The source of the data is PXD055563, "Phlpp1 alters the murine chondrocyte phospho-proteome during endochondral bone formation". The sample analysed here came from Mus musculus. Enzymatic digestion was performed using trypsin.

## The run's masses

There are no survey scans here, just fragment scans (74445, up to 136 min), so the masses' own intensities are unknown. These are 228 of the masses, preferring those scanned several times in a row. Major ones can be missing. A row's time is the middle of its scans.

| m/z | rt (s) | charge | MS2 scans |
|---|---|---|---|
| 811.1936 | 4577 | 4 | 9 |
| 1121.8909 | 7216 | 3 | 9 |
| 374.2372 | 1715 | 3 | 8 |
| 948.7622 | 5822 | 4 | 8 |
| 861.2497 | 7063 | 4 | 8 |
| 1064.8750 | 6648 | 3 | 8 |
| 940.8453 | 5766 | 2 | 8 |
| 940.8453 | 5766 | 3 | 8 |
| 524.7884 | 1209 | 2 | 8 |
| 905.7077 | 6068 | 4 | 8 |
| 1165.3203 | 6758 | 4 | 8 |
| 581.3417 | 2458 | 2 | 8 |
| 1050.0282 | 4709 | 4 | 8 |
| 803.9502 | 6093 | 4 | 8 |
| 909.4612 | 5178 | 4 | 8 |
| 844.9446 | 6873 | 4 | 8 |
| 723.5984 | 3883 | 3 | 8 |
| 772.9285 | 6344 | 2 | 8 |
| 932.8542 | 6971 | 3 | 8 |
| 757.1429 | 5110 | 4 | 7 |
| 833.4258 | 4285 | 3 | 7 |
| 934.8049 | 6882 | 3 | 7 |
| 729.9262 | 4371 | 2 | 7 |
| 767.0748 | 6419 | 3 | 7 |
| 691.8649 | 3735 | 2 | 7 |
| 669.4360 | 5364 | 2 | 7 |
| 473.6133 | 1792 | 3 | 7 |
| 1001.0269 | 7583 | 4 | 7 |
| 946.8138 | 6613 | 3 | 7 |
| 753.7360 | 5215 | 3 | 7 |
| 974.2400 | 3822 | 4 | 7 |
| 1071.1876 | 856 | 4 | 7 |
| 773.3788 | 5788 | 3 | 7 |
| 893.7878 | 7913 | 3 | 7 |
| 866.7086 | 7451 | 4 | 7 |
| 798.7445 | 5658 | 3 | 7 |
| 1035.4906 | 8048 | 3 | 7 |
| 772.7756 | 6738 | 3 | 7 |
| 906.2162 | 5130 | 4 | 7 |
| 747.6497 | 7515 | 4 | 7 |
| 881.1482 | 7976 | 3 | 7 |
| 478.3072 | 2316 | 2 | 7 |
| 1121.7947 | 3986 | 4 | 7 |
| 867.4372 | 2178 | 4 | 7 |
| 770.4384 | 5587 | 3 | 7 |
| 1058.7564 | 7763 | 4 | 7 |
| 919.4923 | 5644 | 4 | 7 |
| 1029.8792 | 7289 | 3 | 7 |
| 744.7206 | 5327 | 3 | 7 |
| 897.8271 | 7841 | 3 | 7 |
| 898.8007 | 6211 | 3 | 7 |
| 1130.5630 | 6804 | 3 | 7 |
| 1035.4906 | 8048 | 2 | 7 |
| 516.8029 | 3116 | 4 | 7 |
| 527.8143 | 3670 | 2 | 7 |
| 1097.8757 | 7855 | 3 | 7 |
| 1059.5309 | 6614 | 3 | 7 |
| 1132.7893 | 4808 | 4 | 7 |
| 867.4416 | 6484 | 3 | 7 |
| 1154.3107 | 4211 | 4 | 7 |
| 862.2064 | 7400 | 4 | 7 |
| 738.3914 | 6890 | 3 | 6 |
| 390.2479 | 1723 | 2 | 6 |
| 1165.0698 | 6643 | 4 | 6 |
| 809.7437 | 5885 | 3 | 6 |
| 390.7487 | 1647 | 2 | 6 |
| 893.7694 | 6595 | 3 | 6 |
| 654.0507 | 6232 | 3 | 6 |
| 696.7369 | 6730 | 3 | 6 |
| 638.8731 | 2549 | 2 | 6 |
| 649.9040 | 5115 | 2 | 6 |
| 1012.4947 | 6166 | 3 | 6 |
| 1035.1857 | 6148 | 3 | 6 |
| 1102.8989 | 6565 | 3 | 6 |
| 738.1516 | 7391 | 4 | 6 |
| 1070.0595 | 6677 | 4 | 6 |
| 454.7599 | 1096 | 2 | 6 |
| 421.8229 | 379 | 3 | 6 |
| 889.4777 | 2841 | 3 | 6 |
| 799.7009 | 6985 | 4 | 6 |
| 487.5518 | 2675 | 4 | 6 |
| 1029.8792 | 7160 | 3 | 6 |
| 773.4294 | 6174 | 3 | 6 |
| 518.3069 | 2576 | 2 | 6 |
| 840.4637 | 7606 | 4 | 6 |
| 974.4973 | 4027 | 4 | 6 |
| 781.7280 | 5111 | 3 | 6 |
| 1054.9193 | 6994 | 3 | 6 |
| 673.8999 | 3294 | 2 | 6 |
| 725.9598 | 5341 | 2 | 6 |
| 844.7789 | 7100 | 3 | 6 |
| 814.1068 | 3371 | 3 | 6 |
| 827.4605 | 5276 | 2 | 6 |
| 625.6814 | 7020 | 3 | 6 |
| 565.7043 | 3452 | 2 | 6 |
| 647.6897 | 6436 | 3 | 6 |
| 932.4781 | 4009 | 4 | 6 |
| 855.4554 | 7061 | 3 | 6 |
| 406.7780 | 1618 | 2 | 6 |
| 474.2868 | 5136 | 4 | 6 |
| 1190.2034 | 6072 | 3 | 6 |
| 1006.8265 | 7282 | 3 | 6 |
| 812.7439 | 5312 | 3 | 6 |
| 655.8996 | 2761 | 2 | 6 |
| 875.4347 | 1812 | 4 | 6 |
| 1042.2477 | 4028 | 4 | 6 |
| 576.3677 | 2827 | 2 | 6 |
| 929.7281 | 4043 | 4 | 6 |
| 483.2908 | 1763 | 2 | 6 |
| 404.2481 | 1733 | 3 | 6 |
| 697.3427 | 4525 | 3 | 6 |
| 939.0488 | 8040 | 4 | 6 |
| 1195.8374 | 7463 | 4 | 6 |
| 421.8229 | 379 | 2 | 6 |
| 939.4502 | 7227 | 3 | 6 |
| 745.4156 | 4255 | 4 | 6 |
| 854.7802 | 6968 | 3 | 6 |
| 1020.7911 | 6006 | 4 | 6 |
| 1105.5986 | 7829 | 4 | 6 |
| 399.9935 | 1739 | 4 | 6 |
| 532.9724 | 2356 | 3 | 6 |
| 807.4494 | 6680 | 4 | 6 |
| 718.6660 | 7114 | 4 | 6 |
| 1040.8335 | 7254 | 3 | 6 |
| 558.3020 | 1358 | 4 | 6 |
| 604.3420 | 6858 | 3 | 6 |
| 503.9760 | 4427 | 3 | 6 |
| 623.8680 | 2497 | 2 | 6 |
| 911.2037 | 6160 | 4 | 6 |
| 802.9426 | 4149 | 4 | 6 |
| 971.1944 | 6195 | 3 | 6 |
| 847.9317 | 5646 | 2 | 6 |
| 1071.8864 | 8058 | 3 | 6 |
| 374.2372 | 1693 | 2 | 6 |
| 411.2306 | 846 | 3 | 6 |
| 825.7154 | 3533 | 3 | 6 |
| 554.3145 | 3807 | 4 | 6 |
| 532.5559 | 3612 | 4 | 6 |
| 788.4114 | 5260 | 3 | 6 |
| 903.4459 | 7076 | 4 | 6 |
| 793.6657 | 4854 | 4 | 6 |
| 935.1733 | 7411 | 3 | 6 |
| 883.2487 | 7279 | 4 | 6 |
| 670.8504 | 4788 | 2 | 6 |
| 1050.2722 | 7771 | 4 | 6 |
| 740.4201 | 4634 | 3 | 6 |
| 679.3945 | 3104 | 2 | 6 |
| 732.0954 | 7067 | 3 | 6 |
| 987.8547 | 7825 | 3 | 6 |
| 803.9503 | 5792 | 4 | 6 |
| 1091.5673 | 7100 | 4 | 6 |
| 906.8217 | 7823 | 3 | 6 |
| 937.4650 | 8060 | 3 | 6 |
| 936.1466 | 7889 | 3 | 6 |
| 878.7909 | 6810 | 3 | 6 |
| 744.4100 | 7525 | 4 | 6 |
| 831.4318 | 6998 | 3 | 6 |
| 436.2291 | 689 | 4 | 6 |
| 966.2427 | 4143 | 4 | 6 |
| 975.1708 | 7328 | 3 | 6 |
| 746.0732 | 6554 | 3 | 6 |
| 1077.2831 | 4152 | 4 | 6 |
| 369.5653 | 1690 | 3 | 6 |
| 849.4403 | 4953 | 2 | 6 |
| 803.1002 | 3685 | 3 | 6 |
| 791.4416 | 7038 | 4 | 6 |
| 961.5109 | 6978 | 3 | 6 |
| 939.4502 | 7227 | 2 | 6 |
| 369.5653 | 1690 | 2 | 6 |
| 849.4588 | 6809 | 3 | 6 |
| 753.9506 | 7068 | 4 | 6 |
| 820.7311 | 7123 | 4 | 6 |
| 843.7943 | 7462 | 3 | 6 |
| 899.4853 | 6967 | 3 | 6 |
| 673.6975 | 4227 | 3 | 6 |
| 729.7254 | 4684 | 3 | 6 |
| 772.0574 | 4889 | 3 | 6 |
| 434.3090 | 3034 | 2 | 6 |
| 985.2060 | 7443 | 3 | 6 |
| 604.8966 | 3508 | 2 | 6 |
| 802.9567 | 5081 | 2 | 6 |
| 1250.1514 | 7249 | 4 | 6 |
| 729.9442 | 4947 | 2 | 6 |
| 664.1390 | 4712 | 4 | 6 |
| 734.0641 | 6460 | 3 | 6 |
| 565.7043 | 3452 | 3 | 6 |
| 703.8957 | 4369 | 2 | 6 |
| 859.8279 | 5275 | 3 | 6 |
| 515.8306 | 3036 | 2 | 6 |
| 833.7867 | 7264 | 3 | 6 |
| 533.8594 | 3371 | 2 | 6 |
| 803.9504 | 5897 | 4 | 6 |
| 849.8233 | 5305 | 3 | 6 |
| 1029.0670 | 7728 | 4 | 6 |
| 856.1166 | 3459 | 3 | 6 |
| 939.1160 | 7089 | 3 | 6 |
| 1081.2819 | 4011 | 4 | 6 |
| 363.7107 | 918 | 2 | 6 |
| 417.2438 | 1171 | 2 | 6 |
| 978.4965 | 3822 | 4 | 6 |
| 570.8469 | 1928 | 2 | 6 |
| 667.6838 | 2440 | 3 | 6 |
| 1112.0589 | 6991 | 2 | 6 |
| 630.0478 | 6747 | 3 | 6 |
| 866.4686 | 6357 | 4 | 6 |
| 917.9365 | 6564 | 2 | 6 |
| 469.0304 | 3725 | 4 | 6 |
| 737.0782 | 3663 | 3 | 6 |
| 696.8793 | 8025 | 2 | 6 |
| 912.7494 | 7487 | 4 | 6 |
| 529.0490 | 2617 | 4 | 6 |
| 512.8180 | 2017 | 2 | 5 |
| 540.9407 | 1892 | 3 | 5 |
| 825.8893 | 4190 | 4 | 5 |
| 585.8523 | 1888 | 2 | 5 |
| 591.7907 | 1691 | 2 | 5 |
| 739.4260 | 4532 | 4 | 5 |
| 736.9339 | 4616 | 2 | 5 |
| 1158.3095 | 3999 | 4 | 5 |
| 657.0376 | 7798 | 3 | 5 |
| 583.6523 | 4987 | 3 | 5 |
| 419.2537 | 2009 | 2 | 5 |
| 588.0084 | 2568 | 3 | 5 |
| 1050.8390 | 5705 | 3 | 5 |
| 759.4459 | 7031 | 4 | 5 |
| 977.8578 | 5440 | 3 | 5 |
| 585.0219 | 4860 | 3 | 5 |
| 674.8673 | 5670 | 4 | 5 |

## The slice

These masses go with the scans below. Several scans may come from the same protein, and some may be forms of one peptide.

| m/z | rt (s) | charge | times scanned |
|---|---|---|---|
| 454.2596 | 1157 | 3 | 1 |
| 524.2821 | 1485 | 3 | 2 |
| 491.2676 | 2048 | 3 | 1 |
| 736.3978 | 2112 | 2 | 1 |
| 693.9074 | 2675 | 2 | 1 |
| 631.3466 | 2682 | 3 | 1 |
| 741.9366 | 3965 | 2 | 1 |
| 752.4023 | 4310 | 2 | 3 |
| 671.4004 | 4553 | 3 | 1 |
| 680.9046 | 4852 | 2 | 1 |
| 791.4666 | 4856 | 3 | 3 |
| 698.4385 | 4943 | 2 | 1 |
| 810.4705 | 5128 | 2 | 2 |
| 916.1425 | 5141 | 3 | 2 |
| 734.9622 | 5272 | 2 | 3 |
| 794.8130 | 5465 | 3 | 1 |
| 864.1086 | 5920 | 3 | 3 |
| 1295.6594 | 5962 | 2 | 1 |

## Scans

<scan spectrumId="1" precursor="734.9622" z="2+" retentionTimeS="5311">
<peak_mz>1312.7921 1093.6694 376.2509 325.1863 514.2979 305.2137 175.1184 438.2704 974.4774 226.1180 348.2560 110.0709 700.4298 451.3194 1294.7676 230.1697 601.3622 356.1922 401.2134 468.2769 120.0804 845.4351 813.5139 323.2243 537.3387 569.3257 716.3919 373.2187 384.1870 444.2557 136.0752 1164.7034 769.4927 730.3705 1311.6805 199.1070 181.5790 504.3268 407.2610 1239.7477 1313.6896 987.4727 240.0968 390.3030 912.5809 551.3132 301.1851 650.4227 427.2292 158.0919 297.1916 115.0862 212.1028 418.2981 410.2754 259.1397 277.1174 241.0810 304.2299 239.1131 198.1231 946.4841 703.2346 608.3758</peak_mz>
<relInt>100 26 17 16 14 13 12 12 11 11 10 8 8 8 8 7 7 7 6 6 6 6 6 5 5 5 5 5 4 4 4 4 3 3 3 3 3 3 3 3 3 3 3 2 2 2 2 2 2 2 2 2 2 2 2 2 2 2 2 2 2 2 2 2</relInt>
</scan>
Putative peptide: (+304.21)-APQVLVLAPTR
Probability: 0.99
Competing matches: none in contention
Labelled peaks:
* 175.1184 = y(1)
* 373.2187 = y(3)
* 444.2557 = y(4)
* 769.4927 = y(7)
* 1093.6694 = y(10)
* 376.2509 = b(1)
* 601.3622 = b(3)
* 700.4298 = b(4)
* 813.5139 = b(5)
* 912.5809 = b(6)
* 158.0919 = y(1)-NH3
* 259.1397 = y(2)-NH3
* 356.1922 = y(3)-NH3
* 427.2292 = y(4)-NH3
* 348.2560 = a(1)
* 325.1863 = internal PQV
* 438.2704 = internal PQVL
* 537.3387 = internal PQVLV
* 650.4227 = internal PQVLVL
* 305.2137 = cleaved tag
Apparently also in the isolation window: (+304.21)-YTFEEIQQETDIPER, 3+, precursor 734.70. Ions: y(3) 401.2134, y(4) 514.2979, b(2) 569.3257, b(3) 716.3919, y(6) 730.3705, b(4) 845.4351, b(5) 974.4774, y(8) 987.4727

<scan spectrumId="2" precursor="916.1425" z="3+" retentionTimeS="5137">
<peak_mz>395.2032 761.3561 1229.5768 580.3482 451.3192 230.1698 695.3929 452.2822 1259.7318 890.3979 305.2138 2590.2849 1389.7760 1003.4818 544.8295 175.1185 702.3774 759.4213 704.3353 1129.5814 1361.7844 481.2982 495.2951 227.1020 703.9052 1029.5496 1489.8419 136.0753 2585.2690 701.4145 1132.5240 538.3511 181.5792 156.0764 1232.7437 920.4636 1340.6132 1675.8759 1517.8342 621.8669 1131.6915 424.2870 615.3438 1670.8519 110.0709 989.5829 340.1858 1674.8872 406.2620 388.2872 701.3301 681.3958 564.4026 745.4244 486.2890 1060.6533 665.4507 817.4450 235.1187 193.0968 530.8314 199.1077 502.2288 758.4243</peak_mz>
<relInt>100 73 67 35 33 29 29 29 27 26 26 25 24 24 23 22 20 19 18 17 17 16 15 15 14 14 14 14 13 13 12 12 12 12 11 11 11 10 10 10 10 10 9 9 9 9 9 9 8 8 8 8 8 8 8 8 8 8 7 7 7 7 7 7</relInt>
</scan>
Putative peptide: (+304.21)-RWQLTVATEQPELEGPPDGYR
Probability: 0.99
Competing matches: none in contention
Labelled peaks:
* 175.1185 = y(1)
* 395.2032 = y(3)
* 704.3353 = y(6)
* 761.3561 = y(7)
* 890.3979 = y(8)
* 1003.4818 = y(9)
* 1132.5240 = y(10)
* 1229.5768 = y(11)
* 989.5829 = b(5)
* 495.2951 = b(5)^2
* 544.8295 = b(6)^2
* 580.3482 = b(7)^2
* 1389.7760 = b(9)
* 695.3929 = b(9)^2
* 1517.8342 = b(10)
* 759.4213 = b(10)^2
* 1340.6132 = y(12)-NH3
* 758.4243 = b(3)-NH3
* 486.2890 = b(5)-H2O^2
* 621.8669 = b(8)-H2O^2
* 1361.7844 = a(9)
* 1489.8419 = a(10)
* 199.1077 = internal PE-CO
* 227.1020 = internal PE
* 340.1858 = internal PEL
* 136.0753 = immonium Y
* 305.2138 = cleaved tag
Apparently also in the isolation window: (+304.21)-FYSVNVDYSK(+304.21), 2+, precursor 915.50. Ions: y(1) 451.3192, y(2) 538.3511, b(2) 615.3438, y(3) 701.4145, b(3) 702.3774, y(6) 1029.5496, b(7) 1129.5814

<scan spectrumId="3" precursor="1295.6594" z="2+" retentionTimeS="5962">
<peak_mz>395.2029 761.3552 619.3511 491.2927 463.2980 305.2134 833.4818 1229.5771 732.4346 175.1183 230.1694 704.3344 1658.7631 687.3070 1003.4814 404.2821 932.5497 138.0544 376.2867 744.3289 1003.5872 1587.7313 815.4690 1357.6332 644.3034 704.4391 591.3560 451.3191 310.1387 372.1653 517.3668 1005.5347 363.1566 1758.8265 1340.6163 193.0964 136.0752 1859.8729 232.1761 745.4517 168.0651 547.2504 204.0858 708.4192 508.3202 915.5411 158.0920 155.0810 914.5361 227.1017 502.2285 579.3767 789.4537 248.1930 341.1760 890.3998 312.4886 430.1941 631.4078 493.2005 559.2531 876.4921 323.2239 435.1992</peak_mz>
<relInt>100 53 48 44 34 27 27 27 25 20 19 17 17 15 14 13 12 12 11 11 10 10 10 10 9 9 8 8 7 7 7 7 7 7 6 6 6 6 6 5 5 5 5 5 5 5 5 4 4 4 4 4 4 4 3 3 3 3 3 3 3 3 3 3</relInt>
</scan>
Against scan 2, the neutral mass is about 156.10 Da lighter. The peaks in common include scan 2's y(1), y(3), y(6), y(7), y(8), y(9) and y(11). Moved by the same mass: that scan's b(5) to 833.4818 (b(4) here).
Putative peptide: (+304.21)-WQLTVATEQPELEGPPDGYR
Probability: 0.99
Competing matches: none in contention
Labelled peaks:
* 175.1183 = y(1)
* 395.2029 = y(3)
* 704.3344 = y(6)
* 761.3552 = y(7)
* 890.3998 = y(8)
* 1003.4814 = y(9)
* 1229.5771 = y(11)
* 1357.6332 = y(12)
* 1587.7313 = y(14)
* 1658.7631 = y(15)
* 491.2927 = b(1)
* 619.3511 = b(2)
* 732.4346 = b(3)
* 833.4818 = b(4)
* 932.5497 = b(5)
* 1003.5872 = b(6)
* 158.0920 = y(1)-NH3
* 493.2005 = y(4)-NH3
* 687.3070 = y(6)-NH3
* 744.3289 = y(7)-NH3
* 1340.6163 = y(12)-NH3
* 815.4690 = b(4)-H2O
* 914.5361 = b(5)-H2O
* 463.2980 = a(1)
* 591.3560 = a(2)
* 704.4391 = a(3)
* 155.0810 = internal GP
* 227.1017 = internal PE
* 310.1387 = internal PPD
* 430.1941 = internal ATEQ
* 136.0752 = immonium Y
* 305.2134 = cleaved tag
* 915.5411 = b(5)-H2O+i

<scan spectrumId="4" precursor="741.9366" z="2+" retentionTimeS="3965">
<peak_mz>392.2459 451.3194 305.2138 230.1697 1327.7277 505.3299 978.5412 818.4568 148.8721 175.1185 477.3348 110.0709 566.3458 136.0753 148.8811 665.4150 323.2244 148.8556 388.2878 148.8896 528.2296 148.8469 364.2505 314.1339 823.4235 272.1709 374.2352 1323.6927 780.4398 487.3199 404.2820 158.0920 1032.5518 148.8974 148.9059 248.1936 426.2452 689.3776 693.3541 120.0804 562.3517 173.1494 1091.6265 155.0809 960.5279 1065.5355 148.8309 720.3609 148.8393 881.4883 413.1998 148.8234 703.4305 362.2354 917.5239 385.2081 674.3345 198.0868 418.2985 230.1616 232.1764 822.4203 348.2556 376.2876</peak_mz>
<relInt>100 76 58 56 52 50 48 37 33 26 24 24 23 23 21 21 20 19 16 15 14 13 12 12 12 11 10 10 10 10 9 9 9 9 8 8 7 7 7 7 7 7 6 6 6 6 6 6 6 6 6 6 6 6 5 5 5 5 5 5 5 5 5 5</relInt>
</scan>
Putative peptide: (+304.21)-SLPTDVDK(+304.21)
Probability: 0.99
Competing matches: none in contention
Labelled peaks:
* 451.3194 = y(1)
* 566.3458 = y(2)
* 665.4150 = y(3)
* 780.4398 = y(4)
* 881.4883 = y(5)
* 978.5412 = y(6)
* 1091.6265 = y(7)
* 392.2459 = b(1)
* 505.3299 = b(2)
* 703.4305 = b(4)
* 818.4568 = b(5)
* 917.5239 = b(6)
* 1032.5518 = b(7)
* 960.5279 = y(6)-H2O
* 487.3199 = b(2)-H2O
* 364.2505 = a(1)
* 477.3348 = a(2)
* 314.1339 = internal PTD
* 413.1998 = internal PTDV
* 528.2296 = internal PTDVD
* 305.2138 = cleaved tag

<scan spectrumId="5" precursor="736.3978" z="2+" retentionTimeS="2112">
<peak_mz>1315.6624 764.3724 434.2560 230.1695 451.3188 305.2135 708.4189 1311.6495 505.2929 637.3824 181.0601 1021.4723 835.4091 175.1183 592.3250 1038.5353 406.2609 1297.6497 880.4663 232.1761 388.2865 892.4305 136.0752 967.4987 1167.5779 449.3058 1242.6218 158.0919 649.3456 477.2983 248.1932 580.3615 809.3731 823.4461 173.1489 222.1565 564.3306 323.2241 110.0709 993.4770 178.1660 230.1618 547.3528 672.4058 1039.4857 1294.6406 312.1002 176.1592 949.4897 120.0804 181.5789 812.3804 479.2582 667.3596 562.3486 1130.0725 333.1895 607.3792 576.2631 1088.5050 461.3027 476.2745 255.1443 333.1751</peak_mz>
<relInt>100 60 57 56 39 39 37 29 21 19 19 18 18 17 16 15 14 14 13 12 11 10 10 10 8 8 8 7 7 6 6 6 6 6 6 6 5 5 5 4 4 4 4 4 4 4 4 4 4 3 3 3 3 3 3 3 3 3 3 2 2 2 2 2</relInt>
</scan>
Putative peptide: (+304.21)-EASGDAGEK(+304.21)
Probability: 0.99
Competing matches: none in contention
Labelled peaks:
* 451.3188 = y(1)
* 580.3615 = y(2)
* 637.3824 = y(3)
* 708.4189 = y(4)
* 823.4461 = y(5)
* 880.4663 = y(6)
* 967.4987 = y(7)
* 1038.5353 = y(8)
* 434.2560 = b(1)
* 505.2929 = b(2)
* 592.3250 = b(3)
* 649.3456 = b(4)
* 764.3724 = b(5)
* 835.4091 = b(6)
* 892.4305 = b(7)
* 1021.4723 = b(8)
* 562.3486 = y(2)-H2O
* 949.4897 = y(7)-H2O
* 406.2609 = a(1)
* 477.2983 = a(2)
* 564.3306 = a(3)
* 993.4770 = a(8)
* 305.2135 = cleaved tag

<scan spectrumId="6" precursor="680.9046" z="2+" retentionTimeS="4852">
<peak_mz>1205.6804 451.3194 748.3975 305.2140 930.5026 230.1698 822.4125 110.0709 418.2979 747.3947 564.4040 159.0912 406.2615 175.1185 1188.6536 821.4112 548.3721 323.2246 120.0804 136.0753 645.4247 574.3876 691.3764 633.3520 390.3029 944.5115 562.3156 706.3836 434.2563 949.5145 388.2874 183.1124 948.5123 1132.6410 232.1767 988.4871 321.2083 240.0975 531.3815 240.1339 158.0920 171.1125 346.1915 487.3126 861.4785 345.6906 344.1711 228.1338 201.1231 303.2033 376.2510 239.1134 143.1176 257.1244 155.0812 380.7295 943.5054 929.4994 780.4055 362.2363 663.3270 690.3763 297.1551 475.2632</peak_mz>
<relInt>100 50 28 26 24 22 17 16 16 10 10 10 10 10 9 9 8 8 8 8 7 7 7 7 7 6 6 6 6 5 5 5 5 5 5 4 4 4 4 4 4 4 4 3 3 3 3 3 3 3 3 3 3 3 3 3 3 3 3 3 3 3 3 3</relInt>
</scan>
Putative peptide: (+304.21)-IGVAVQQWR
Probability: 0.90
Competing matches: none in contention
Labelled peaks:
* 175.1185 = y(1)
* 943.5054 = y(8)
* 418.2979 = b(1)
* 574.3876 = b(3)
* 645.4247 = b(4)
* 158.0920 = y(1)-NH3
* 344.1711 = y(2)-NH3
* 390.3029 = a(1)
* 159.0912 = immonium W
* 305.2140 = cleaved tag

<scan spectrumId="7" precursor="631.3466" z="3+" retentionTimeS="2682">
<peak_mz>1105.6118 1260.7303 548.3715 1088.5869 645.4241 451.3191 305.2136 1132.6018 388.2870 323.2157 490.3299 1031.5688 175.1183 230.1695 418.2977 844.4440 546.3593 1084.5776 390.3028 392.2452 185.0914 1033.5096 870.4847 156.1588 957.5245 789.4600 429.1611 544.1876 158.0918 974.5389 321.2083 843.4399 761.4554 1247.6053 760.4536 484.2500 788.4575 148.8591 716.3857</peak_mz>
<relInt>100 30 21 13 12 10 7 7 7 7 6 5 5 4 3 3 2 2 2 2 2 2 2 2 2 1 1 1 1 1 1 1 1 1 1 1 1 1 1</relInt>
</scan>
Putative peptide: K(+304.21)GPSEDDVDPPK(+304.21)
Probability: 0.90
Competing matches: (+304.21)-KGPSEDDVDPPK(+304.21) (confidence 0.05)
Positional isomers that this scan does not fully resolve.
Labelled peaks for the first candidate:
* 451.3191 = y(1)
* 548.3715 = y(2)
* 645.4241 = y(3)
* 323.2157 = y(3)^2
* 760.4536 = y(4)
* 974.5389 = y(6)
* 490.3299 = b(2)
* 1033.5096 = b(7)
* 1247.6053 = b(9)
* 957.5245 = y(6)-NH3
* 429.1611 = internal PSED
* 544.1876 = internal PSEDD
* 305.2136 = cleaved tag

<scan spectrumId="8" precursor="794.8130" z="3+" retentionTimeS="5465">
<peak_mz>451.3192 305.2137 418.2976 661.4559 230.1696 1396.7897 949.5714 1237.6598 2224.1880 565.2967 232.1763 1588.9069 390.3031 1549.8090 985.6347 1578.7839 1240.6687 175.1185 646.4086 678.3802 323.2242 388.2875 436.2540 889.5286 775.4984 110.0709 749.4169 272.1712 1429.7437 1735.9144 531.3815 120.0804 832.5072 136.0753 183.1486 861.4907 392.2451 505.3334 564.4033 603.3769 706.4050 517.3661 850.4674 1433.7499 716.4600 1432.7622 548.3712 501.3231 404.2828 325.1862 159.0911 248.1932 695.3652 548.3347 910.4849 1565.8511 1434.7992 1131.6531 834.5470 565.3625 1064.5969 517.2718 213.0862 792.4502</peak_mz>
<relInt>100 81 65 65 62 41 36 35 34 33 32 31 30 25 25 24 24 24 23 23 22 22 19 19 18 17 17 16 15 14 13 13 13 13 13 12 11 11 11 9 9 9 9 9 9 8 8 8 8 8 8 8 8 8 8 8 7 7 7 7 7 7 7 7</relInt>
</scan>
Putative peptide: (+304.21)-MEIATK(+304.21)DPLNPIK(+304.21)
Probability: 0.99
Competing matches: none in contention
Labelled peaks:
* 451.3192 = y(1)
* 564.4033 = y(2)
* 661.4559 = y(3)
* 775.4984 = y(4)
* 985.6347 = y(6)
* 436.2540 = b(1)
* 565.2967 = b(2)
* 678.3802 = b(3)
* 749.4169 = b(4)
* 850.4674 = b(5)
* 861.4907 = b(10)^2
* 325.1862 = internal PLN
* 305.2137 = cleaved tag

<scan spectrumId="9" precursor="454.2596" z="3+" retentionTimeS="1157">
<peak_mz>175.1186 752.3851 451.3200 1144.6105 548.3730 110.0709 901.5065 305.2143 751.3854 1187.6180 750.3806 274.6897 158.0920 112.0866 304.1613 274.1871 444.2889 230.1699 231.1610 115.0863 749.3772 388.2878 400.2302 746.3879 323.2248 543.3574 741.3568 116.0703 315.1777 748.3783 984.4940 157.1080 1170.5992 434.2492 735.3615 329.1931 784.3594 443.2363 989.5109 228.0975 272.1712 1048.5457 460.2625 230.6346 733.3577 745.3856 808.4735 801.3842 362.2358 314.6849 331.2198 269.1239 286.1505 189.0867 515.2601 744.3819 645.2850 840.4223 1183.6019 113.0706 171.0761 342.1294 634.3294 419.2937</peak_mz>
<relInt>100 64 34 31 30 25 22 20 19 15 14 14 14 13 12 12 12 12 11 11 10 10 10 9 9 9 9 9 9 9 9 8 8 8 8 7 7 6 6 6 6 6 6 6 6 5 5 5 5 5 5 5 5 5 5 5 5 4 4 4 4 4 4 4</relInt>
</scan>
Putative peptide: (+304.21)-RVPEDERR
Probability: 0.98
Competing matches: none in contention
Labelled peaks:
* 175.1186 = y(1)
* 331.2198 = y(2)
* 460.2625 = y(3)
* 230.6346 = y(3)^2
* 801.3842 = y(6)
* 231.1610 = b(1)^2
* 901.5065 = b(5)
* 157.1080 = y(1)-H2O
* 158.0920 = y(1)-NH3
* 443.2363 = y(3)-NH3
* 784.3594 = y(6)-NH3
* 543.3574 = b(2)-NH3
* 342.1294 = internal PED
* 112.0866 = immonium R-NH3
* 305.2143 = cleaved tag

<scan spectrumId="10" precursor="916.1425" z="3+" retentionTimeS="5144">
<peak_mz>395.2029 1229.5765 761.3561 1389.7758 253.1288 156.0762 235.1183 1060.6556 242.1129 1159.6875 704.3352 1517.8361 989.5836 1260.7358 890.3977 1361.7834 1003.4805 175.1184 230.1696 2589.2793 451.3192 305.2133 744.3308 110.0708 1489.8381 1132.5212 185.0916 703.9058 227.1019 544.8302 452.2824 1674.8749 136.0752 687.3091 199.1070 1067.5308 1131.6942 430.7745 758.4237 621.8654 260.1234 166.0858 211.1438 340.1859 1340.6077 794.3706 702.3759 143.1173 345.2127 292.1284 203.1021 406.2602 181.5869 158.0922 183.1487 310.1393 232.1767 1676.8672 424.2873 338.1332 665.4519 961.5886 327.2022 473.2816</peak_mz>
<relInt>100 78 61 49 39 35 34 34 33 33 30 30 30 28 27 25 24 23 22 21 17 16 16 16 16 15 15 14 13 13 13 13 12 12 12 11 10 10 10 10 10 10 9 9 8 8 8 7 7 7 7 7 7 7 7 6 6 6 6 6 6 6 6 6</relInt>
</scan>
The same precursor as scan 2 and at about the same time. Recurring here: that scan's y(1), y(3), y(6), y(7), y(8), y(9), y(10) and y(11).
Putative peptide: (+304.21)-RWQLTVATEQPELEGPPDGYR
Probability: 0.99
Competing matches: none in contention
Labelled peaks:
* 175.1184 = y(1)
* 395.2029 = y(3)
* 704.3352 = y(6)
* 761.3561 = y(7)
* 890.3977 = y(8)
* 1003.4805 = y(9)
* 1132.5212 = y(10)
* 1229.5765 = y(11)
* 794.3706 = y(14)^2
* 989.5836 = b(5)
* 544.8302 = b(6)^2
* 1159.6875 = b(7)
* 1260.7358 = b(8)
* 1389.7758 = b(9)
* 1517.8361 = b(10)
* 158.0922 = y(1)-NH3
* 687.3091 = y(6)-NH3
* 744.3308 = y(7)-NH3
* 1340.6077 = y(12)-NH3
* 758.4237 = b(3)-NH3
* 621.8654 = b(8)-H2O^2
* 961.5886 = a(5)
* 1131.6942 = a(7)
* 1361.7834 = a(9)
* 1489.8381 = a(10)
* 199.1070 = internal PE-CO
* 227.1019 = internal PE
* 310.1393 = internal PPD
* 340.1859 = internal PEL
* 136.0752 = immonium Y
* 305.2133 = cleaved tag

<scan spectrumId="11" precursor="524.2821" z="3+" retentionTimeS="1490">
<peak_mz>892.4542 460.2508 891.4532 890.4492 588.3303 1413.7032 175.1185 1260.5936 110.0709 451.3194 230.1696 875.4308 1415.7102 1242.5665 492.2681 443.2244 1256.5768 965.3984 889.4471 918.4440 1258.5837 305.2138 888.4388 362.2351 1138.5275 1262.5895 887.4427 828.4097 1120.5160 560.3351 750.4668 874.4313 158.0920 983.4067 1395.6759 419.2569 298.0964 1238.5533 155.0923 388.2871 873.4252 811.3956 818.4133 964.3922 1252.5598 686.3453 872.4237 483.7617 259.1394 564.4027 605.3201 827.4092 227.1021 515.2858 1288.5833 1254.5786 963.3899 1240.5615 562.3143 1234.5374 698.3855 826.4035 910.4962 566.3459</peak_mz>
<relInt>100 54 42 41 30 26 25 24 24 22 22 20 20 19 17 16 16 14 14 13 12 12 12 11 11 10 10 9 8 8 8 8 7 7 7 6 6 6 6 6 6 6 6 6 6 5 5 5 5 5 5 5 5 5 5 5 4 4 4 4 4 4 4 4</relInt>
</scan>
Putative peptide: (+304.21)-NADRDEDK(+304.21)
Probability: 0.90
Competing matches: none in contention
Labelled peaks:
* 451.3194 = y(1)
* 566.3459 = y(2)
* 483.7617 = y(5)^2
* 419.2569 = b(1)
* 605.3201 = b(3)
* 1120.5160 = b(7)
* 305.2138 = cleaved tag

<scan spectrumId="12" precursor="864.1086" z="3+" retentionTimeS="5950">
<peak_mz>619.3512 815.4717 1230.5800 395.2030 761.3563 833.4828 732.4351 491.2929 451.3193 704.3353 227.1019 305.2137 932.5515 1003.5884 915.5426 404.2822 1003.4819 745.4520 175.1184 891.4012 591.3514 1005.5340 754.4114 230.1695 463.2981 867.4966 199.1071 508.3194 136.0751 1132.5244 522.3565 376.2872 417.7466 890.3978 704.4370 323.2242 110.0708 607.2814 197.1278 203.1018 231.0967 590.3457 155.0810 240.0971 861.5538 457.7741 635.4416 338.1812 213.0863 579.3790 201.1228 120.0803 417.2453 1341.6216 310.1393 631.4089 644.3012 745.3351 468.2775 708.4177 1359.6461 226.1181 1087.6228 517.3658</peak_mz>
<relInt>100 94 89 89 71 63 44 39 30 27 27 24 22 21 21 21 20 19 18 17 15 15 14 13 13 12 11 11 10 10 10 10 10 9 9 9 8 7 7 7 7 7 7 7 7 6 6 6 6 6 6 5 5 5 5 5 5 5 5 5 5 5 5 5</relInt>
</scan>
Same neutral mass as scan 3, in a different charge state and at about the same time. Shared peaks include scan 3's b(5), b(6), y(1), y(3), y(6), y(7), y(8) and y(9).
Putative peptide: (+304.21)-WQLTVATEQPELEGPPDGYR
Probability: 0.99
Competing matches: none in contention
Labelled peaks:
* 175.1184 = y(1)
* 338.1812 = y(2)
* 395.2030 = y(3)
* 607.2814 = y(5)
* 704.3353 = y(6)
* 761.3563 = y(7)
* 890.3978 = y(8)
* 1003.4819 = y(9)
* 1132.5244 = y(10)
* 491.2929 = b(1)
* 619.3512 = b(2)
* 732.4351 = b(3)
* 833.4828 = b(4)
* 932.5515 = b(5)
* 1003.5884 = b(6)
* 815.4717 = b(4)-H2O
* 463.2981 = a(1)
* 591.3514 = a(2)
* 704.4370 = a(3)
* 155.0810 = internal GP
* 199.1071 = internal PE-CO
* 201.1228 = internal TV
* 203.1018 = internal TE-CO
* 213.0863 = internal PD
* 226.1181 = internal QP
* 227.1019 = internal PE
* 231.0967 = internal TE
* 310.1393 = internal PPD
* 136.0751 = immonium Y
* 305.2137 = cleaved tag

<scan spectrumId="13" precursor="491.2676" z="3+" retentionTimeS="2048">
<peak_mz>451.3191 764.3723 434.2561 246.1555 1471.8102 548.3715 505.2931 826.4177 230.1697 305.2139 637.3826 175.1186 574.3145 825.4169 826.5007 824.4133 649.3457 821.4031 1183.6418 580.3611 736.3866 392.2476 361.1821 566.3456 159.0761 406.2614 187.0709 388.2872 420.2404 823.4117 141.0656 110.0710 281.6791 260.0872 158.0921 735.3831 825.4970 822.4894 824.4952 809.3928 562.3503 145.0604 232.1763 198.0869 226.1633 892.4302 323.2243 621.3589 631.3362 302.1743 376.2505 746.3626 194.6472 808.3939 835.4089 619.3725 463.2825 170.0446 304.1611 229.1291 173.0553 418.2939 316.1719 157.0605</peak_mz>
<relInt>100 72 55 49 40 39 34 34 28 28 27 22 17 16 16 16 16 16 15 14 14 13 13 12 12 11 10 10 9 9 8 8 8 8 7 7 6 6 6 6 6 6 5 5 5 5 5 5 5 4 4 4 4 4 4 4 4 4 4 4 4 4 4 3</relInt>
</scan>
The same neutral mass as scan 5, at another charge. The peaks in common include that scan's b(2), b(4), b(5), b(6), b(7), y(1), y(2) and y(3).
Putative peptide: (+304.21)-EASGDAGEK(+304.21)
Probability: 0.99
Competing matches: none in contention
Labelled peaks:
* 451.3191 = y(1)
* 226.1633 = y(1)^2
* 580.3611 = y(2)
* 637.3826 = y(3)
* 434.2561 = b(1)
* 505.2931 = b(2)
* 649.3457 = b(4)
* 764.3723 = b(5)
* 835.4089 = b(6)
* 892.4302 = b(7)
* 562.3503 = y(2)-H2O
* 281.6791 = y(2)-H2O^2
* 619.3725 = y(3)-H2O
* 574.3145 = b(3)-H2O
* 631.3362 = b(4)-H2O
* 746.3626 = b(5)-H2O
* 406.2614 = a(1)
* 141.0656 = internal AS-H2O
* 145.0604 = internal SG
* 159.0761 = internal AS
* 173.0553 = internal GD
* 187.0709 = internal DA
* 260.0872 = internal SGD
* 305.2139 = cleaved tag

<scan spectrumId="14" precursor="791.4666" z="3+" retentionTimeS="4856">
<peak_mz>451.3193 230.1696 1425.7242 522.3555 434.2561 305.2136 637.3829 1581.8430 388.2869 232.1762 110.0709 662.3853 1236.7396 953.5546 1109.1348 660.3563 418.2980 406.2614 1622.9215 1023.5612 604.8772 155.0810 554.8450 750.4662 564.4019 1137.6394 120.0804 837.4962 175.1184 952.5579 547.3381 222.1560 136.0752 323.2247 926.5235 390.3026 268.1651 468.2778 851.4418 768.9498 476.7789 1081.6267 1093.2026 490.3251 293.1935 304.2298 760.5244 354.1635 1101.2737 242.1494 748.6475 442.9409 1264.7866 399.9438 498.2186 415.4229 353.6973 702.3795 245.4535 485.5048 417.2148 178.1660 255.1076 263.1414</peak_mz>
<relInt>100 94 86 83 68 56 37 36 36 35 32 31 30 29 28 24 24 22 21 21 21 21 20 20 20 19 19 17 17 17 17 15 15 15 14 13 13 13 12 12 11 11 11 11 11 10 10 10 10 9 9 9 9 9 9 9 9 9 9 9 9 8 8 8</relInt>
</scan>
Putative peptide: (+304.21)-ELK(+304.21)EQLGESIDAK(+304.21)
Probability: 0.99
Competing matches: none in contention
Labelled peaks:
* 451.3193 = y(1)
* 522.3555 = y(2)
* 637.3829 = y(3)
* 750.4662 = y(4)
* 837.4962 = y(5)
* 1023.5612 = y(7)
* 434.2561 = b(1)
* 547.3381 = b(2)
* 490.3251 = b(3)^2
* 554.8450 = b(4)^2
* 1236.7396 = b(5)
* 1622.9215 = b(9)
* 406.2614 = a(1)
* 305.2136 = cleaved tag

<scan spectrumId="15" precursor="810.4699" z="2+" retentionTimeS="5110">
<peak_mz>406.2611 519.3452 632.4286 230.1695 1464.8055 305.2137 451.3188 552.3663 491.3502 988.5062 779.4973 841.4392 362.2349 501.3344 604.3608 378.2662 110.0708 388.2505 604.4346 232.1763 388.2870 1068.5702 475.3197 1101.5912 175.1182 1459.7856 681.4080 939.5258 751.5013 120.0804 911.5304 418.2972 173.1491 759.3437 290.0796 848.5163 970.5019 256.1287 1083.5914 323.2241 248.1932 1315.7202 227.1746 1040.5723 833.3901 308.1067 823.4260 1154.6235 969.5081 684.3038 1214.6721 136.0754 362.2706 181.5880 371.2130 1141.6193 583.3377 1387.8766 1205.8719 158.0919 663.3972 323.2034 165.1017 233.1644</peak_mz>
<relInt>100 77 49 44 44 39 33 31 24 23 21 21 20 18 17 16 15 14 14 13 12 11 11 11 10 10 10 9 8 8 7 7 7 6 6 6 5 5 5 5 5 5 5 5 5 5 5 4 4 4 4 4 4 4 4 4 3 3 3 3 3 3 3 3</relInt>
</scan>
Putative peptide: (+304.21)-TIIFC(+57.02)ETK(+304.21)
Probability: 0.99
Competing matches: none in contention
Labelled peaks:
* 451.3188 = y(1)
* 552.3663 = y(2)
* 681.4080 = y(3)
* 841.4392 = y(4)
* 988.5062 = y(5)
* 1101.5912 = y(6)
* 1214.6721 = y(7)
* 406.2611 = b(1)
* 519.3452 = b(2)
* 632.4286 = b(3)
* 779.4973 = b(4)
* 939.5258 = b(5)
* 1068.5702 = b(6)
* 663.3972 = y(3)-H2O
* 823.4260 = y(4)-H2O
* 970.5019 = y(5)-H2O
* 501.3344 = b(2)-H2O
* 378.2662 = a(1)
* 491.3502 = a(2)
* 604.4346 = a(3)
* 751.5013 = a(4)
* 911.5304 = a(5)
* 1040.5723 = a(6)
* 227.1746 = internal II
* 290.0796 = internal C(+57.02)E
* 308.1067 = internal FC(+57.02)
* 120.0804 = immonium F
* 305.2137 = cleaved tag

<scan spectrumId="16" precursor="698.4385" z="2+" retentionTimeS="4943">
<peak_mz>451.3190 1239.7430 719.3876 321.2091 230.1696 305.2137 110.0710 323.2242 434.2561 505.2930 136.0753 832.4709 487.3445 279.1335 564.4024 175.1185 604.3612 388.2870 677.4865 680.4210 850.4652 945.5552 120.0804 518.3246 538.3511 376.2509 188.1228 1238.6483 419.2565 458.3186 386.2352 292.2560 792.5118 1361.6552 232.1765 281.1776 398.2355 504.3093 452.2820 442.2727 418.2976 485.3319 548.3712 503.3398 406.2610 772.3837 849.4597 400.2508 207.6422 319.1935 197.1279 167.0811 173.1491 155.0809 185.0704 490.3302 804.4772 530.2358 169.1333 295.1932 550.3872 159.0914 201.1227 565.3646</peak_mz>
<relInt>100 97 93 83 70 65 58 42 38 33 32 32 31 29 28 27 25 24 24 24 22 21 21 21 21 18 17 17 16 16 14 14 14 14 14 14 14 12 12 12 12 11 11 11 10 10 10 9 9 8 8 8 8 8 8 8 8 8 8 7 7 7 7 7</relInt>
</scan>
Putative peptide: (+304.21)-EAVDILK(+304.21)
Probability: 0.98
Competing matches: none in contention
Labelled peaks:
* 451.3190 = y(1)
* 564.4024 = y(2)
* 677.4865 = y(3)
* 792.5118 = y(4)
* 434.2561 = b(1)
* 505.2930 = b(2)
* 604.3612 = b(3)
* 719.3876 = b(4)
* 832.4709 = b(5)
* 945.5552 = b(6)
* 406.2610 = a(1)
* 804.4772 = a(5)
* 305.2137 = cleaved tag

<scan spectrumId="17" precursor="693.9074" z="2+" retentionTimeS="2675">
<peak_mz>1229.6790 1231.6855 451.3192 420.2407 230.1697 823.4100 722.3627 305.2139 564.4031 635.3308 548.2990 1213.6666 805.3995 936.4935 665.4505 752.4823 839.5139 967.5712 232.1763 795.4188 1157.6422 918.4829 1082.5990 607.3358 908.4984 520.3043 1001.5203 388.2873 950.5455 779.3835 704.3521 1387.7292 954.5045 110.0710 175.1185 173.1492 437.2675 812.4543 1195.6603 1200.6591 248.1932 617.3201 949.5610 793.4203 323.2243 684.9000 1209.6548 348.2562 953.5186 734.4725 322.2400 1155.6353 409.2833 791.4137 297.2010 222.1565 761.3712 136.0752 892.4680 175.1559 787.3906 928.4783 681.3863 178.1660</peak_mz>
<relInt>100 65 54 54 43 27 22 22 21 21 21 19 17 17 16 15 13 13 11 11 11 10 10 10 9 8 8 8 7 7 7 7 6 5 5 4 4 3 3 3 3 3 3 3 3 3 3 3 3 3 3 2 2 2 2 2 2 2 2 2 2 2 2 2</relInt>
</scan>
Putative peptide: (+304.21)-DQSSTLK(+304.21)
Probability: 0.99
Competing matches: none in contention
Labelled peaks:
* 451.3192 = y(1)
* 564.4031 = y(2)
* 665.4505 = y(3)
* 752.4823 = y(4)
* 839.5139 = y(5)
* 967.5712 = y(6)
* 420.2407 = b(1)
* 548.2990 = b(2)
* 635.3308 = b(3)
* 722.3627 = b(4)
* 823.4100 = b(5)
* 936.4935 = b(6)
* 734.4725 = y(4)-H2O
* 949.5610 = y(6)-H2O
* 950.5455 = y(6)-NH3
* 617.3201 = b(3)-H2O
* 704.3521 = b(4)-H2O
* 805.3995 = b(5)-H2O
* 918.4829 = b(6)-H2O
* 520.3043 = a(2)
* 607.3358 = a(3)
* 795.4188 = a(5)
* 908.4984 = a(6)
* 684.9000 = prec-H2O^2
* 305.2139 = cleaved tag

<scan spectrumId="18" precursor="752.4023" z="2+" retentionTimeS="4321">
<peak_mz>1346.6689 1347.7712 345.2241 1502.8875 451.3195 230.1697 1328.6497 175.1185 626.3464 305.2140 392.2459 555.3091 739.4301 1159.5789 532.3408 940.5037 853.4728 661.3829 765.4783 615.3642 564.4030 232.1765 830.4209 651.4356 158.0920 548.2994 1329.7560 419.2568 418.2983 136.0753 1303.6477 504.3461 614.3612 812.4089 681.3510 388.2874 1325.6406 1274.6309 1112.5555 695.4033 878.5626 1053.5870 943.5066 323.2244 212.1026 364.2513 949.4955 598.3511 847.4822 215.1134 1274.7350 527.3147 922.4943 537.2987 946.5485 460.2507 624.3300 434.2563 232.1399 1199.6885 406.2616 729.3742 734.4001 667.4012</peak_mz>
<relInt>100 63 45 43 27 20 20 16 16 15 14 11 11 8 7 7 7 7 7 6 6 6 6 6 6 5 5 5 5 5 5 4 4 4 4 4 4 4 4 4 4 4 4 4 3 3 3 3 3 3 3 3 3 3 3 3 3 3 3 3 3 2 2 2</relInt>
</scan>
Putative peptide: (+304.21)-SYSSTLTDLGR
Probability: 0.99
Competing matches: none in contention
Labelled peaks:
* 175.1185 = y(1)
* 232.1399 = y(2)
* 345.2241 = y(3)
* 460.2507 = y(4)
* 949.4955 = y(9)
* 1112.5555 = y(10)
* 392.2459 = b(1)
* 555.3091 = b(2)
* 729.3742 = b(4)
* 830.4209 = b(5)
* 943.5066 = b(6)
* 1159.5789 = b(8)
* 158.0920 = y(1)-NH3
* 215.1134 = y(2)-NH3
* 537.2987 = b(2)-H2O
* 624.3300 = b(3)-H2O
* 812.4089 = b(5)-H2O
* 364.2513 = a(1)
* 527.3147 = a(2)
* 136.0753 = immonium Y
* 305.2140 = cleaved tag

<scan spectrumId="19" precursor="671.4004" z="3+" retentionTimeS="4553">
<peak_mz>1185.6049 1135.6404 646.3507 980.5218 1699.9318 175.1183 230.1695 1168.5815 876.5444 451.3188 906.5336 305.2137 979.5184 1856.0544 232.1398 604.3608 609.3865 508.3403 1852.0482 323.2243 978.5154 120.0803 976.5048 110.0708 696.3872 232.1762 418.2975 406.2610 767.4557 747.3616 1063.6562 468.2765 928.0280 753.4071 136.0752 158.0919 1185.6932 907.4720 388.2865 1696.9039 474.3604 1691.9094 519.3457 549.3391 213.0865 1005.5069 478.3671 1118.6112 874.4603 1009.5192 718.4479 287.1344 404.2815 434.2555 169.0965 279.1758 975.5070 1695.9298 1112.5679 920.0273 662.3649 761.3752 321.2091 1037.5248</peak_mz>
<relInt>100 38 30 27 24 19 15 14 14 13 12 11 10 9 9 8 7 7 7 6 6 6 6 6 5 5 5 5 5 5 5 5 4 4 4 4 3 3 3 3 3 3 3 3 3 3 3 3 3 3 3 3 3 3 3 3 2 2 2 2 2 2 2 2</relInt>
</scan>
Putative peptide: (+304.21)-TITFRPDPAVTGK(+304.21) with an M+1 precursor
Probability: 0.99
Competing matches: none in contention
Labelled peaks:
* 451.3188 = y(1)
* 508.3403 = y(2)
* 609.3865 = y(3)
* 876.5444 = y(6)
* 406.2610 = b(1)
* 519.3457 = b(2)
* 767.4557 = b(4)
* 1135.6404 = b(7)
* 906.5336 = b(5)-NH3
* 1118.6112 = b(7)-NH3
* 120.0803 = immonium F
* 305.2137 = cleaved tag

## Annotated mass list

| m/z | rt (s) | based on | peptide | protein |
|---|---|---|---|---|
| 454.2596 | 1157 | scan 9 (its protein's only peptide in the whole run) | (+304.21)-RVPEDERR | Mrpl19 (rests on one peptide) |
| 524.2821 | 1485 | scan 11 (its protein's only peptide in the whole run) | (+304.21)-NADRDEDK(+304.21) | Phka2 (or a close relative) (rests on one peptide) |
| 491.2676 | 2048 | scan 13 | (+304.21)-EASGDAGEK(+304.21) | Ddx21 |
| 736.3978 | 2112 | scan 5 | (+304.21)-EASGDAGEK(+304.21) | Ddx21 |
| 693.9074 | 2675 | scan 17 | (+304.21)-DQSSTLK(+304.21) | Sorbs2 |
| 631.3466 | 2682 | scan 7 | K(+304.21)GPSEDDVDPPK(+304.21) (site uncertain) | Ddx21 |
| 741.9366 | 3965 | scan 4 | (+304.21)-SLPTDVDK(+304.21) | Ppa1 |
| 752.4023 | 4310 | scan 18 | (+304.21)-SYSSTLTDLGR | Sorbs2 |
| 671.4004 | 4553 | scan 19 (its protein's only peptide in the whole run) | (+304.21)-TITFRPDPAVTGK(+304.21) with an M+1 precursor | Proser2 (rests on one peptide) |
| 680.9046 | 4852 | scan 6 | (+304.21)-IGVAVQQWR | Ltn1 |
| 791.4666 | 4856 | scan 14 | (+304.21)-ELK(+304.21)EQLGESIDAK(+304.21) | Ddx21 |
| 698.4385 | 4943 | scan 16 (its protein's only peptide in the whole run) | (+304.21)-EAVDILK(+304.21) | Ada (rests on one peptide) |
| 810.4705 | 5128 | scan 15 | (+304.21)-TIIFC(+57.02)ETK(+304.21) | Ddx21 |
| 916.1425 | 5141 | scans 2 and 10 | (+304.21)-RWQLTVATEQPELEGPPDGYR | Ddx21 |
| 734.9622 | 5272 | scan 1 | (+304.21)-APQVLVLAPTR | Ddx21 |
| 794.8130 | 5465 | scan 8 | (+304.21)-MEIATK(+304.21)DPLNPIK(+304.21) | Ppa1 |
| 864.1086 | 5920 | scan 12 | (+304.21)-WQLTVATEQPELEGPPDGYR | Ddx21 |
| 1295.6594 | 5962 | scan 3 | (+304.21)-WQLTVATEQPELEGPPDGYR | Ddx21 |

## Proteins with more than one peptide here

- Scans 1, 2, 3, 5, 7, 10, 12, 13, 14 and 15: 7 peptides of Nucleolar RNA helicase 2 (Ddx21, Q9JIK5). These scans cover residues 61-72, 209-217, 332-342, 513-520, 728-740 and 774-794 of its 851 residues.
- Scans 4 and 8: 2 peptides of Inorganic pyrophosphatase (Ppa1, Q9D819). These scans cover residues 58-70 and 275-282 of its 289 residues.
- Scans 17 and 18: 2 peptides of Sorbin and SH3 domain-containing protein 2 (Sorbs2, Q3UTJ2). These scans cover residues 264-270 and 921-931 of its 1180 residues.